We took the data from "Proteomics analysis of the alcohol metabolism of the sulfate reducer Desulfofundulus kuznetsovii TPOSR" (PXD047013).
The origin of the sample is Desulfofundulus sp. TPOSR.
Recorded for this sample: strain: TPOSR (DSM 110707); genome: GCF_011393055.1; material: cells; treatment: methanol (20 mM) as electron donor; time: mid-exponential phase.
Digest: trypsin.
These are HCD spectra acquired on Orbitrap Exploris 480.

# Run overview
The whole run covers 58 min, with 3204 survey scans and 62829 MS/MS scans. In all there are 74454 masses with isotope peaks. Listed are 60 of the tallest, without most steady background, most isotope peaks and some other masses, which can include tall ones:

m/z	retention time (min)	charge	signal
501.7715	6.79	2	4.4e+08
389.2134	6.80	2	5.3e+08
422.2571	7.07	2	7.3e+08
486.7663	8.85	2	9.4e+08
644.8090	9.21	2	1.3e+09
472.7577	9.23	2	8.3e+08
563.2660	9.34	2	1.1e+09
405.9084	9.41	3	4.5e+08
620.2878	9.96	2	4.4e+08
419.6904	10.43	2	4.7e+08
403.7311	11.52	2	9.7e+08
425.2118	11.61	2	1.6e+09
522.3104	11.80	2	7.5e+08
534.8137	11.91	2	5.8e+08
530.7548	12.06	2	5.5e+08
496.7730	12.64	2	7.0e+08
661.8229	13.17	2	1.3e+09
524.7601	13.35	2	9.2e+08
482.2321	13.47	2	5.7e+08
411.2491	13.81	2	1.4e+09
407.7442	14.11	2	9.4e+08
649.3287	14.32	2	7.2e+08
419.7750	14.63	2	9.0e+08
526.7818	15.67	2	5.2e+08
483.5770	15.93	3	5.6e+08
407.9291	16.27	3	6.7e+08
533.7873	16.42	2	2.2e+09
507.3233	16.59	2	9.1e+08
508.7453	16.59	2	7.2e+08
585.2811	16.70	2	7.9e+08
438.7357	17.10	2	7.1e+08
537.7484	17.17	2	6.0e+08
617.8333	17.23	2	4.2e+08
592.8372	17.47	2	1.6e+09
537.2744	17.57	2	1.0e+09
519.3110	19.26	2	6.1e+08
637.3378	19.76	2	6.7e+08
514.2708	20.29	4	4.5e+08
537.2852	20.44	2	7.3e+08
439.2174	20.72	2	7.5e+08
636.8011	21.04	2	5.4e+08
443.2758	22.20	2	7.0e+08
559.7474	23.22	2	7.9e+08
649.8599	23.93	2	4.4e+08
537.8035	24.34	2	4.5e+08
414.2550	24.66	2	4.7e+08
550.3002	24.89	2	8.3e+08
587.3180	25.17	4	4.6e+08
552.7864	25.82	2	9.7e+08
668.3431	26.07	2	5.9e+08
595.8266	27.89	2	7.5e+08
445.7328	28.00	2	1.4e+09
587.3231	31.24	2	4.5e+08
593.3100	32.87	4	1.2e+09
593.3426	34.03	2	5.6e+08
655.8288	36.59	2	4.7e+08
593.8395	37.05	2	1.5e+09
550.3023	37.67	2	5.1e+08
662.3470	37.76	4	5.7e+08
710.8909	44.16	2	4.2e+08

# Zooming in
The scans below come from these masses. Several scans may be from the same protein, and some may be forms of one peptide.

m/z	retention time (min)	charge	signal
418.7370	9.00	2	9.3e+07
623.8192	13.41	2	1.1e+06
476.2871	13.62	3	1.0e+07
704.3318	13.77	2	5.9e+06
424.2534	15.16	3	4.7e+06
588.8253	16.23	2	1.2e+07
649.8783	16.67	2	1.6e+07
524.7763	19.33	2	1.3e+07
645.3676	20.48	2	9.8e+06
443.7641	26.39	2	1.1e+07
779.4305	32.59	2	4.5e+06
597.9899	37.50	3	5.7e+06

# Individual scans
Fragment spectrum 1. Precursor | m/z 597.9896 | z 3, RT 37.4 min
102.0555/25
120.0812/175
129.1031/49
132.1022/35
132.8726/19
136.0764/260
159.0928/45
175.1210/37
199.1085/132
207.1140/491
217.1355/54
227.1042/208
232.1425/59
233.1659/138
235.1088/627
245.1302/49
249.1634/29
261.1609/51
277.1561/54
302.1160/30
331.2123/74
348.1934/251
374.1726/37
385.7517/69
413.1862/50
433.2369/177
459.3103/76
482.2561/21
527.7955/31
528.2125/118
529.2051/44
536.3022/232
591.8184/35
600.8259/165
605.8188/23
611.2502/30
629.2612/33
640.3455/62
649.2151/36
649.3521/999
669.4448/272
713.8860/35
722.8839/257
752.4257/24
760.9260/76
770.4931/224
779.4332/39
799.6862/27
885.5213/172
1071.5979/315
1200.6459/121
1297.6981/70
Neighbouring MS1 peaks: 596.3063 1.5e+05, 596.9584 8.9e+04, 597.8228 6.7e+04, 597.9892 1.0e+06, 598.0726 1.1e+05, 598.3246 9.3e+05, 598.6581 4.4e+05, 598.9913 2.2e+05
Annotated peaks:
y1 +R	175.12
y2 +G	232.14
y3 +V	331.21
y4 +K	459.31
y6 +PI	669.44
y7 +T	770.49
y7^2	385.75
y8 +D	885.52
y9 +W	1071.60
y9^2	536.30
y10 +E	1200.65
y10^2	600.83
y11 +P	1297.70
y11^2	649.35
y12^2 +F	722.88
y13^2 +L	779.43
b2 +AY	235.11
b3 +L	348.19
y9-NH3^2	527.80
y10-H2O^2	591.82
y11-H2O^2	640.35
y12-H2O^2	713.89
a2	207.11
int TP	199.11
int FP-CO	217.14
int PE	227.10
int LF-CO	233.17
int FP	245.13
int YL-CO	249.16
int LF	261.16
int YL	277.16
int WD	302.12
int FPE	374.17
int PEW	413.19
int PEWD	528.21
int PEWDT	629.26
Imm-E	102.06
Imm-F	120.08
Imm-Y	136.08
Imm-W	159.09
Sequence: AYLFPEWDTPIKVGR, probability 0.99
Source protein: Glutamate synthase (NADPH/NADH) small chain (SAMN02745219_02206, A0A1M6I5E3, Desulfofundulus thermosubterraneus)

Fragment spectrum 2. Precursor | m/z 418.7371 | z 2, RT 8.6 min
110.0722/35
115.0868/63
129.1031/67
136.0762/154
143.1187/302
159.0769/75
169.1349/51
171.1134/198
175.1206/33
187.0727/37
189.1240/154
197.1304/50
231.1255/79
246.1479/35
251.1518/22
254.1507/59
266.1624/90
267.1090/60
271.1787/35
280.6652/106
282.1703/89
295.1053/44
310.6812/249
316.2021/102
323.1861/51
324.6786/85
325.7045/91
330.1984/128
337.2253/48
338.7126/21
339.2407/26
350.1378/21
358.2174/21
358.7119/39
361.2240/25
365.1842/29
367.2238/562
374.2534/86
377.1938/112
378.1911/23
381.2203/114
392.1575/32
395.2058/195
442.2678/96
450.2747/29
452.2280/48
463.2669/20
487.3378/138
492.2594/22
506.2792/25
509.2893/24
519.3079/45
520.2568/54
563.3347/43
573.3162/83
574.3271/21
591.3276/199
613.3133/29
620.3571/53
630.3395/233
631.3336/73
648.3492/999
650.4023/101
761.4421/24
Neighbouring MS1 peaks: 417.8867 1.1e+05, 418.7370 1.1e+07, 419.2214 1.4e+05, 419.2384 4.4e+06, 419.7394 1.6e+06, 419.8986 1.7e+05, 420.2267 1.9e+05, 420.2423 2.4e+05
Annotated peaks:
y2 +IG	189.12
y3 +G	246.15
y5 +PV	442.27
b2 +KH	266.16
b3 +E	395.21
b4 +P	492.26
b5 +V	591.33
b6 +G	648.35
b6^2	324.68
b7^2 +I	381.22
y2-H2O	171.11
b3-H2O	377.19
b5-H2O	573.32
b6-H2O	630.34
a5	563.33
a6	620.36
int PVG	254.15
Imm-H	110.07
Sequence: KHEPVGIG, probability 0.99
Source protein: Glutamate synthase (NADPH/NADH) small chain (SAMN02745219_02206, A0A1M6I5E3, Desulfofundulus thermosubterraneus)

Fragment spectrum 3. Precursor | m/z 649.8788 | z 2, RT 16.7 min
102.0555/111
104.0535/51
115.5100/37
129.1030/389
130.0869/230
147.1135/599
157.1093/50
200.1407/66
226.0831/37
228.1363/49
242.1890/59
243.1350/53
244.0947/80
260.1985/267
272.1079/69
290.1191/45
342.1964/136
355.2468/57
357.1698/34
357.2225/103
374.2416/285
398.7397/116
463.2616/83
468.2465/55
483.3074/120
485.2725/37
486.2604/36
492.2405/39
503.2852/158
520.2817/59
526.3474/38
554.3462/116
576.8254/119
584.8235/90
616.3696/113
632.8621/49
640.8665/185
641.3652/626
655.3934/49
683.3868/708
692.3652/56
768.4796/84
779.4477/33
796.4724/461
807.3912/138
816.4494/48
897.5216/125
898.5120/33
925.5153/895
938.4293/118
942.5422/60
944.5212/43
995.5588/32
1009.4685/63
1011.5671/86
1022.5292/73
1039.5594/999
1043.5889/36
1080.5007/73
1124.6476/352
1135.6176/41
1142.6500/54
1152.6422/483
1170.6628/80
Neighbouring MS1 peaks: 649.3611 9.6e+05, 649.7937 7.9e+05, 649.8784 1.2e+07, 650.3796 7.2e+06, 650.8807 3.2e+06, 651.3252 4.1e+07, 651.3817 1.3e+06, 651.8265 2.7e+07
Annotated peaks:
y1 +K	147.11
y2 +L	260.20
y3 +N	374.24
y4 +E	503.29
y5 +I	616.37
y7 +AE	816.45
y10 +VVQ	1142.65
b3 +RVV	355.25
b4 +Q	483.31
b5 +A	554.35
b6 +E	683.39
b6^2	342.20
b7 +I	796.47
b7^2	398.74
b8 +E	925.52
b8^2	463.26
b9 +N	1039.56
b9^2	520.28
b10 +L	1152.64
b10^2	576.83
y1-H2O	129.10
y1-NH3	130.09
y2-H2O	242.19
y4-H2O	485.27
y4-NH3	486.26
y10-H2O	1124.65
b7-NH3	779.45
b9-NH3	1022.53
b10-NH3	1135.62
a5	526.35
a6	655.39
a7	768.48
a8	897.52
a9	1011.57
prec-NH3^2	641.37
int VQ-CO	200.14
int EN-H2O	226.08
int VQ	228.14
int EI	243.14
int EN	244.09
Imm-E	102.06
Sequence: RVVQAEIENLK, probability 0.99
Source protein: Glutamate synthase (NADPH/NADH) small chain (SAMN02745219_02206, A0A1M6I5E3, Desulfofundulus thermosubterraneus)

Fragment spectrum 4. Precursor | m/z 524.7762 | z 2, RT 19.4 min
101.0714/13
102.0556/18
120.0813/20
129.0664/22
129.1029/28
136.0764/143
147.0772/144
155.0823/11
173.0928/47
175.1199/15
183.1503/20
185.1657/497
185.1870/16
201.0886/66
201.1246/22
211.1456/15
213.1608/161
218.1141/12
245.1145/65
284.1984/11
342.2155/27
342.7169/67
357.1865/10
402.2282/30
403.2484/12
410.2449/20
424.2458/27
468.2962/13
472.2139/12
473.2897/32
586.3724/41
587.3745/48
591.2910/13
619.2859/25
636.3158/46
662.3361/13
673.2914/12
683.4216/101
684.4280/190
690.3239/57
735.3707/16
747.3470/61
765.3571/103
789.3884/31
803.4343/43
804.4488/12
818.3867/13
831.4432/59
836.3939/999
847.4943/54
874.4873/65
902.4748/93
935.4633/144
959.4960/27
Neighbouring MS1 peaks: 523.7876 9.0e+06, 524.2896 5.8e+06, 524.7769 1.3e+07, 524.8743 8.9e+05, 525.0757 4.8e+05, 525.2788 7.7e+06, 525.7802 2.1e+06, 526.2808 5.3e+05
Annotated peaks:
y2 +GA	147.08
y3 +A	218.11
y6 +RDF	636.32
y7 +E	765.36
y8 +A	836.39
y9 +V	935.46
b2 +LV	213.16
b3 +A	284.20
b7	831.44
b8 +A	902.47
b9 +G	959.50
y2-H2O	129.07
y6-NH3	619.29
y7-H2O	747.35
y8-H2O	818.39
a2	185.17
a8	874.49
int AE-CO	173.09
int AE	201.09
int AERD	472.21
Imm-E	102.06
Imm-F	120.08
Sequence: LVAERDFAGA, probability 0.99
Source protein: Glutamate synthase (NADPH/NADH) small chain (SAMN02745219_02206, A0A1M6I5E3, Desulfofundulus thermosubterraneus)

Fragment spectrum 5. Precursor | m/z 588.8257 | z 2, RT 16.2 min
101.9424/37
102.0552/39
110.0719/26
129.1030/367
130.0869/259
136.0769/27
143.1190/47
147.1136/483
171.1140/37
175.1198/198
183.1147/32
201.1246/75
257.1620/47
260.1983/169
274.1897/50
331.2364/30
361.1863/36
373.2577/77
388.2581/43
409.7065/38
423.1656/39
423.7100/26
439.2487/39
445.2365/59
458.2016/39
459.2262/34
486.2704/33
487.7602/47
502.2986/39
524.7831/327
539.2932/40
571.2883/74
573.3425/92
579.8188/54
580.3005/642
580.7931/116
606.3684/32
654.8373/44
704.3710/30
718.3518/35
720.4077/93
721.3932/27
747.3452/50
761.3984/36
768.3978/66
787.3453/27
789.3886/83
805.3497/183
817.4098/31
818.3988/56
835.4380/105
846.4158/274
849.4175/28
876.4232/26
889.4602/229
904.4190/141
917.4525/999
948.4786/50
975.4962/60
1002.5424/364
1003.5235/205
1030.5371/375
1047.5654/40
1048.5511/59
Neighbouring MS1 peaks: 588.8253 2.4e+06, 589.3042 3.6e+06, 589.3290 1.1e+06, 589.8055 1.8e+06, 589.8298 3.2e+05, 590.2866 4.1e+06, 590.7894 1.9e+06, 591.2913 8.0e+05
Annotated peaks:
y1 +K	147.11
y2 +I	260.20
y3 +A	331.24
y4 +G	388.26
y6 +FA	606.37
y7 +D	721.39
y8^2 +R	439.25
y10^2 +AE	539.29
b2 +VA	171.11
b5 +ERD	571.29
b6 +F	718.35
b7 +A	789.39
b8 +G	846.42
b8^2	423.71
b9 +A	917.45
b9^2	459.23
b10 +I	1030.54
y1-H2O	129.10
y1-NH3	130.09
y7-NH3	704.37
a2	143.12
a7	761.40
a9	889.46
a10	1002.54
prec-H2O^2	579.82
Imm-E	102.06
Sequence: VAERDFAGAIK, probability 0.99
Source protein: Glutamate synthase (NADPH/NADH) small chain (SAMN02745219_02206, A0A1M6I5E3, Desulfofundulus thermosubterraneus)

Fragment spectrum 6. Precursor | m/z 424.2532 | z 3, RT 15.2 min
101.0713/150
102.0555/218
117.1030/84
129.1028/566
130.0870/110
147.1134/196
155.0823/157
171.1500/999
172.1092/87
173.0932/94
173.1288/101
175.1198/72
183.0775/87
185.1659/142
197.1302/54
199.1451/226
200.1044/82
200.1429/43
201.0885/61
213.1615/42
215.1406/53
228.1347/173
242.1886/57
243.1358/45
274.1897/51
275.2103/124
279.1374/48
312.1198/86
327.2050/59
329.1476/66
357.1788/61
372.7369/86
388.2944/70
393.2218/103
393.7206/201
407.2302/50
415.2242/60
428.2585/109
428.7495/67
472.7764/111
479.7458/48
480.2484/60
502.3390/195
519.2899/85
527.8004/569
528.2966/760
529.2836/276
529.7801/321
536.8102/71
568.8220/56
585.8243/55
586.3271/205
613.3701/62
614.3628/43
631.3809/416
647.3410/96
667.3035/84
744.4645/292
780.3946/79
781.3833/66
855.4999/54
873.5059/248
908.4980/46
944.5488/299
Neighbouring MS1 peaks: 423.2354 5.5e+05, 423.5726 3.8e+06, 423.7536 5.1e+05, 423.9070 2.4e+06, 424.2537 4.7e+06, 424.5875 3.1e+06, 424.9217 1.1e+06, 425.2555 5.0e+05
Annotated peaks:
y1 +K	147.11
y2 +K	275.21
y3 +L	388.29
y4 +N	502.34
y5 +E	631.38
y6 +I	744.46
y6^2	372.74
y7 +E	873.51
y8 +A	944.55
y8^2	472.78
y9^2 +Q	536.81
b2 +VV	199.15
b3 +Q	327.21
y1-H2O	129.10
y1-NH3	130.09
y5-H2O	613.37
y7-H2O	855.50
y7-H2O^2	428.26
y7-NH3^2	428.75
y9-H2O^2	527.80
y9-NH3^2	528.30
a2	171.15
int QA-CO	172.11
int AE-CO	173.09
int AE-H2O	183.08
int QA	200.10
int AE	201.09
int EI-CO	215.14
int VQ	228.13
int LK	242.19
int EI	243.14
int QAE	329.15
int IEN	357.18
Imm-Q	101.07
Imm-E	102.06
Sequence: VVQAEIENLKK, probability 0.99
Source protein: Glutamate synthase (NADPH/NADH) small chain (SAMN02745219_02206, A0A1M6I5E3, Desulfofundulus thermosubterraneus)

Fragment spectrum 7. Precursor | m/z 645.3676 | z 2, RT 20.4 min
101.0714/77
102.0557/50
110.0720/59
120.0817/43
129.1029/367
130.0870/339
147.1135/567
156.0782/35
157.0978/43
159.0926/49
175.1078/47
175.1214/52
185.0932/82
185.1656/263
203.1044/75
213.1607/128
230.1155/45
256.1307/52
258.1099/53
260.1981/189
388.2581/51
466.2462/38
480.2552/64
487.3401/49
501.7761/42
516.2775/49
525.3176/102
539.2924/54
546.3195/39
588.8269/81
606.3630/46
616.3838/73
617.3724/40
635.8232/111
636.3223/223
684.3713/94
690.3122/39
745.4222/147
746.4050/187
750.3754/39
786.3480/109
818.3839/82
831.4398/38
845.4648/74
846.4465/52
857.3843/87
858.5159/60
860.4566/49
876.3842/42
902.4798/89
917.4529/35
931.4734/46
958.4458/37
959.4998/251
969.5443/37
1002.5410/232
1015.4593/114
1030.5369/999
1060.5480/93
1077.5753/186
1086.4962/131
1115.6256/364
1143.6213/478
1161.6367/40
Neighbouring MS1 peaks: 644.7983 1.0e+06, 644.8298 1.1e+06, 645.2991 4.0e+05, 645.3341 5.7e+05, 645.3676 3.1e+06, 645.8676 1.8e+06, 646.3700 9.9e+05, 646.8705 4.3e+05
Relative to scan 5, the neutral mass is about 113.08 Da heavier. The peaks in common include scan 5's y1, y2, y4, y6 and y10^2. Shifted by that mass, divided by the ion's charge: that scan's b5 to 684.37 (b6 here), b6 to 831.44 (b7 here), b7 to 902.48 (b8 here), b8 to 959.50 (b9 here), b8^2 to 480.26 (b9^2 here).
Annotated peaks:
y1 +K	147.11
y2 +I	260.20
y4 +GA	388.26
y6 +FA	606.36
y10	1077.58
y10^2	539.29
y11^2 +V	588.83
b2 +LV	213.16
b6	684.37
b7 +F	831.44
b8 +A	902.48
b9 +G	959.50
b9^2	480.26
b10 +A	1030.54
b11 +I	1143.62
y1-H2O	129.10
y1-NH3	130.09
y10-NH3	1060.55
a2	185.17
a10	1002.54
a11	1115.63
Imm-E	102.06
Imm-F	120.08
Sequence: LVAERDFAGAIK, probability 0.99
Source protein: Glutamate synthase (NADPH/NADH) small chain (SAMN02745219_02206, A0A1M6I5E3, Desulfofundulus thermosubterraneus)

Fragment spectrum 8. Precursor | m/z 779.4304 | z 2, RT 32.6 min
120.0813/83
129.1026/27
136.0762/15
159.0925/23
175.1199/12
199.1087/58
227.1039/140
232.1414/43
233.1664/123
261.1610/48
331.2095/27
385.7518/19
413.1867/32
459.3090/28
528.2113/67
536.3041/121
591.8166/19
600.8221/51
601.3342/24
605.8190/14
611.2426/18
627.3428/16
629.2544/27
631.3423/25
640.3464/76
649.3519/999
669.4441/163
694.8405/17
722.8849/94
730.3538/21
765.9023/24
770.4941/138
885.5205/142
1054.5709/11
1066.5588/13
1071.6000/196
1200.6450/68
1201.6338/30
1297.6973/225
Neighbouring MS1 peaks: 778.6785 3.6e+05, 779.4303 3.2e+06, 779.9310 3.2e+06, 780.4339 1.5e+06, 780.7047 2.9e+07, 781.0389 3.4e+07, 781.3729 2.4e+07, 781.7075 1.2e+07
Against scan 1, the neutral mass is about 234.10 Da lighter. Recurring here: that scan's y8, y9, y9^2, y10, y10^2, y11, y11^2 and y12^2.
Annotated peaks:
y1 +R	175.12
y2 +G	232.14
y3 +V	331.21
y4 +K	459.31
y6 +PI	669.44
y7 +T	770.49
y7^2	385.75
y8 +D	885.52
y9 +W	1071.60
y9^2	536.30
y10 +E	1200.65
y10^2	600.82
y11 +P	1297.70
y11^2	649.35
y12^2 +F	722.88
b2 +LF	261.16
y9-NH3	1054.57
y10-H2O^2	591.82
y11-H2O^2	640.35
b10-NH3^2	605.82
a2	233.17
int TP	199.11
int PE	227.10
int PEW	413.19
int PEWD	528.21
Imm-F	120.08
Imm-W	159.09
Sequence: LFPEWDTPIKVGR, probability 0.99
Source protein: Glutamate synthase (NADPH/NADH) small chain (SAMN02745219_02206, A0A1M6I5E3, Desulfofundulus thermosubterraneus)

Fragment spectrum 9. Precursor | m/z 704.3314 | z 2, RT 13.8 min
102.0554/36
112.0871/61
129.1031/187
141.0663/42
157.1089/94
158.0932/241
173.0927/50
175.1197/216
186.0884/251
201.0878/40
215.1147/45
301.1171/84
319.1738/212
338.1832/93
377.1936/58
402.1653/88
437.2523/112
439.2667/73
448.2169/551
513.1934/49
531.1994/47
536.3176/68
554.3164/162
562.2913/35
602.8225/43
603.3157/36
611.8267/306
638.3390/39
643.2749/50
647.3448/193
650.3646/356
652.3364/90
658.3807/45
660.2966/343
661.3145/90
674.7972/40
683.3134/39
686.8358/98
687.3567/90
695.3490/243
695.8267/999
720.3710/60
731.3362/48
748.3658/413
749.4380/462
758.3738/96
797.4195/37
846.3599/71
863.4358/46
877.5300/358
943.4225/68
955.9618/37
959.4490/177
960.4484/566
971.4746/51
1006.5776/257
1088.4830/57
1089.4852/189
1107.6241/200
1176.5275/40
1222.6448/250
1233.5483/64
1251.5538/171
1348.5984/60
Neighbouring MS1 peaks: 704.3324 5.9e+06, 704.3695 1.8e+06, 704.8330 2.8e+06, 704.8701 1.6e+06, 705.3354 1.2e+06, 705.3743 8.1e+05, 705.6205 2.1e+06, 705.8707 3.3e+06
Annotated peaks:
y1 +R	175.12
y3 +SG	319.17
y4 +E	448.22
y6 +PD	660.30
y8 +GE	846.36
y9 +L	959.45
y10 +E	1088.48
y11 +Y	1251.55
b6	748.37
b8 +PD	960.45
b9 +E	1089.49
b10 +S	1176.53
b11 +G	1233.55
y1-H2O	157.11
y1-NH3	158.09
y2-NH3	215.11
y6-NH3	643.27
b6-NH3	731.34
b8-NH3	943.42
a6	720.37
prec-NH3^2	695.83
Imm-E	102.06
Imm-R-NH3	112.09
Sequence: RYELGEPDESGR, probability 0.99
Source protein: Glutamate synthase (NADPH/NADH) small chain (SAMN02745219_02206, A0A1M6I5E3, Desulfofundulus thermosubterraneus)

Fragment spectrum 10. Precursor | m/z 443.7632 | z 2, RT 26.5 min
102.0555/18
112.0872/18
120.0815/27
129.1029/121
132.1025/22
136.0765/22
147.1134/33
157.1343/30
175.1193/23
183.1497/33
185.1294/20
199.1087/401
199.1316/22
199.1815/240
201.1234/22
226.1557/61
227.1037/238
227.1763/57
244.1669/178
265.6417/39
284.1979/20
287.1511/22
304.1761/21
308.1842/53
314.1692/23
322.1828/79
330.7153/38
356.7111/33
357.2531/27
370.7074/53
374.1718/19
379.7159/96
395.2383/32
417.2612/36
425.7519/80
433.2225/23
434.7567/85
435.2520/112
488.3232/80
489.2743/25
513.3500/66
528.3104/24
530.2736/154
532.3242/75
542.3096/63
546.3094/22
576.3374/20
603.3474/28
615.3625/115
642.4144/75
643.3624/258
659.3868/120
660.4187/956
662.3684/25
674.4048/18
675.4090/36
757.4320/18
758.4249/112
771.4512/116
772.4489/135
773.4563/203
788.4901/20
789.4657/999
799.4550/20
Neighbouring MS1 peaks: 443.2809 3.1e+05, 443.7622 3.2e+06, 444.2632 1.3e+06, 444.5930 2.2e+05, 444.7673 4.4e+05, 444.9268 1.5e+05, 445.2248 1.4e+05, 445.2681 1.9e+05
Annotated peaks:
y1 +K	147.11
y2 +P	244.17
y3 +L	357.25
y4 +R	513.35
y5 +F	660.42
y5^2	330.72
y6 +E	789.47
y6^2	395.24
b2 +PE	227.10
b3 +F	374.17
b4 +R	530.27
b4^2	265.64
b5 +L	643.36
b5^2	322.18
b6^2 +P	370.71
y1-H2O	129.10
y2-H2O	226.16
y6-H2O	771.45
y6-NH3	772.45
a2	199.11
a5	615.36
prec-H2O^2	434.76
prec-NH3^2	435.25
int FR	304.18
int FRL	417.26
int EFR	433.22
int EFRL	546.31
Imm-E	102.06
Imm-R-NH3	112.09
Imm-F	120.08
Sequence: PEFRLPK, probability 0.99
Source protein: Glutamate synthase (NADPH/NADH) small chain (SAMN02745219_02206, A0A1M6I5E3, Desulfofundulus thermosubterraneus)

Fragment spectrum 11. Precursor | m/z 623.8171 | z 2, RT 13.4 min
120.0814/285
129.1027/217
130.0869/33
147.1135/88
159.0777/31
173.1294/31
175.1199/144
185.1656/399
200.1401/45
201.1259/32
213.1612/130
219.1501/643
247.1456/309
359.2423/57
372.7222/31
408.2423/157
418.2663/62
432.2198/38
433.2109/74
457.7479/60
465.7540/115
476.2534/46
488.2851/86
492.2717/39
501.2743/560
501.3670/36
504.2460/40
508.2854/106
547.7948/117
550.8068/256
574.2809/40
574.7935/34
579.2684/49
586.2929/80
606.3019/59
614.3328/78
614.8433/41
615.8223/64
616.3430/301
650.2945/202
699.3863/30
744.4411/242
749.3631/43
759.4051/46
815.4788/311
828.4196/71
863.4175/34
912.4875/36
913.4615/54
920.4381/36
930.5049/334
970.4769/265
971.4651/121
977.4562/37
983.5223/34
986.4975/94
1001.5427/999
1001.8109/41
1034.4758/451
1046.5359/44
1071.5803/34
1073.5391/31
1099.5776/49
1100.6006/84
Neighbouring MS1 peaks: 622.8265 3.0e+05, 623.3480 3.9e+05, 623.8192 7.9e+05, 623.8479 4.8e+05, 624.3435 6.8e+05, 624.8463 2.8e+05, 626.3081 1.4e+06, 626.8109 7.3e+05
Annotated peaks:
y1 +R	175.12
y4 +DAA	432.22
y5 +M[Oxidation]	579.27
y6 +A	650.29
y7 +V	749.36
y8 +N	863.42
y9 +G	920.44
y10 +G	977.46
y11 +G	1034.48
y12^2 +L	574.28
b2 +VL	213.16
y11-CH4SO	970.48
a2	185.17
Sequence: VLGGGNVAM[Oxidation]DAAR, probability 0.50 / VIGGGNVAM[Oxidation]DAAR, probability 0.50
Source protein: Glutamate synthase (NADPH/NADH) small chain (SAMN02745219_02206, A0A1M6I5E3, Desulfofundulus thermosubterraneus)

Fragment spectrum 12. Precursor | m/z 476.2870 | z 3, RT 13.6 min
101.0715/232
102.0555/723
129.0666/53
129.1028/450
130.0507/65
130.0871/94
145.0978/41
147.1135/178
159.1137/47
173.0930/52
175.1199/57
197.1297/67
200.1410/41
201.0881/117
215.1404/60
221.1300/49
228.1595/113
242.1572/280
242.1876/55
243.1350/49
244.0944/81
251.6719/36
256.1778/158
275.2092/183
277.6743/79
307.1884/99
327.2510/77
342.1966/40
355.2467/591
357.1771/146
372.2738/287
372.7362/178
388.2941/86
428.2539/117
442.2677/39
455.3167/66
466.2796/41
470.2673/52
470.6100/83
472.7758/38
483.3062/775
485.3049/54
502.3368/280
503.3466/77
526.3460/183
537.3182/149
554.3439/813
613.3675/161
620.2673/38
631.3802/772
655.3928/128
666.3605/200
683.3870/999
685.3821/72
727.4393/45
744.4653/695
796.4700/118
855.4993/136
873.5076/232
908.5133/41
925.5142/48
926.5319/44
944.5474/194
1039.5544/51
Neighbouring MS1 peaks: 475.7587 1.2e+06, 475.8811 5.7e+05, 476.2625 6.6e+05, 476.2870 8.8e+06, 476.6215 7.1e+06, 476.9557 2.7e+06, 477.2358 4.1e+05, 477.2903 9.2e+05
Relative to scan 3, this peptide measures about 128.10 Da heavier. Shared peaks include that scan's b4, b5, b6, b6^2, b7, b8, b9 and y1. Moved by the same mass: scan 3's y2 to 388.29 (y3 here), y3 to 502.34 (y4 here), y4 to 631.38 (y5 here), y5 to 744.47 (y6 here), y7 to 944.55 (y8 here).
Annotated peaks:
y1 +K	147.11
y2 +K	275.21
y3 +L	388.29
y4 +N	502.34
y4^2	251.67
y5 +E	631.38
y6 +I	744.47
y6^2	372.74
y7 +E	873.51
y8 +A	944.55
y8^2	472.78
b2 +RV	256.18
b3 +V	355.25
b4 +Q	483.31
b4^2	242.16
b5 +A	554.34
b5^2	277.67
b6 +E	683.39
b6^2	342.20
b7 +I	796.47
b8 +E	925.51
b9 +N	1039.55
y1-H2O	129.10
y1-NH3	130.09
y5-H2O	613.37
y5-H2O^2	307.19
y6-NH3	727.44
y7-H2O	855.50
y7-H2O^2	428.25
y8-H2O	926.53
b4-NH3	466.28
b5-NH3	537.32
b6-NH3	666.36
a3	327.25
a5	526.35
a6	655.39
prec-NH3^3	470.61
int AE-CO	173.09
int AE	201.09
int EI-CO	215.14
int LK	242.19
int EI	243.14
int EN	244.09
int IEN	357.18
Imm-Q	101.07
Imm-E	102.06
Sequence: RVVQAEIENLKK, probability 0.99
Source protein: Glutamate synthase (NADPH/NADH) small chain (SAMN02745219_02206, A0A1M6I5E3, Desulfofundulus thermosubterraneus)

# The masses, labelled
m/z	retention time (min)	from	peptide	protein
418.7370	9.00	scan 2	KHEPVGIG	Glutamate synthase (NADPH/NADH) small chain (A0A1M6I5E3)
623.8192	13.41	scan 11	VLGGGNVAM[Oxidation]DAAR (I or L uncertain)	Glutamate synthase (NADPH/NADH) small chain (A0A1M6I5E3)
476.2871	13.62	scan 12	RVVQAEIENLKK	Glutamate synthase (NADPH/NADH) small chain (A0A1M6I5E3)
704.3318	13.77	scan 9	RYELGEPDESGR	Glutamate synthase (NADPH/NADH) small chain (A0A1M6I5E3)
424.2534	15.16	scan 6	VVQAEIENLKK	Glutamate synthase (NADPH/NADH) small chain (A0A1M6I5E3)
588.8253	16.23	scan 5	VAERDFAGAIK	Glutamate synthase (NADPH/NADH) small chain (A0A1M6I5E3)
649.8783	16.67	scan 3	RVVQAEIENLK	Glutamate synthase (NADPH/NADH) small chain (A0A1M6I5E3)
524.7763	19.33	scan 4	LVAERDFAGA	Glutamate synthase (NADPH/NADH) small chain (A0A1M6I5E3)
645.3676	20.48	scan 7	LVAERDFAGAIK	Glutamate synthase (NADPH/NADH) small chain (A0A1M6I5E3)
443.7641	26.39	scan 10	PEFRLPK	Glutamate synthase (NADPH/NADH) small chain (A0A1M6I5E3)
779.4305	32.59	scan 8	LFPEWDTPIKVGR	Glutamate synthase (NADPH/NADH) small chain (A0A1M6I5E3)
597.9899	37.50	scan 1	AYLFPEWDTPIKVGR	Glutamate synthase (NADPH/NADH) small chain (A0A1M6I5E3)

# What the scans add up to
- Scans 1, 2, 3, 4, 5, 6, 7, 8, 9, 10, 11 and 12: 12 peptides of Glutamate synthase (NADPH/NADH) small chain (SAMN02745219_02206, A0A1M6I5E3, Desulfofundulus thermosubterraneus). These scans cover residues 69-80, 111-118, 187-205, 271-285, 289-301 and 363-374 of its 469 residues.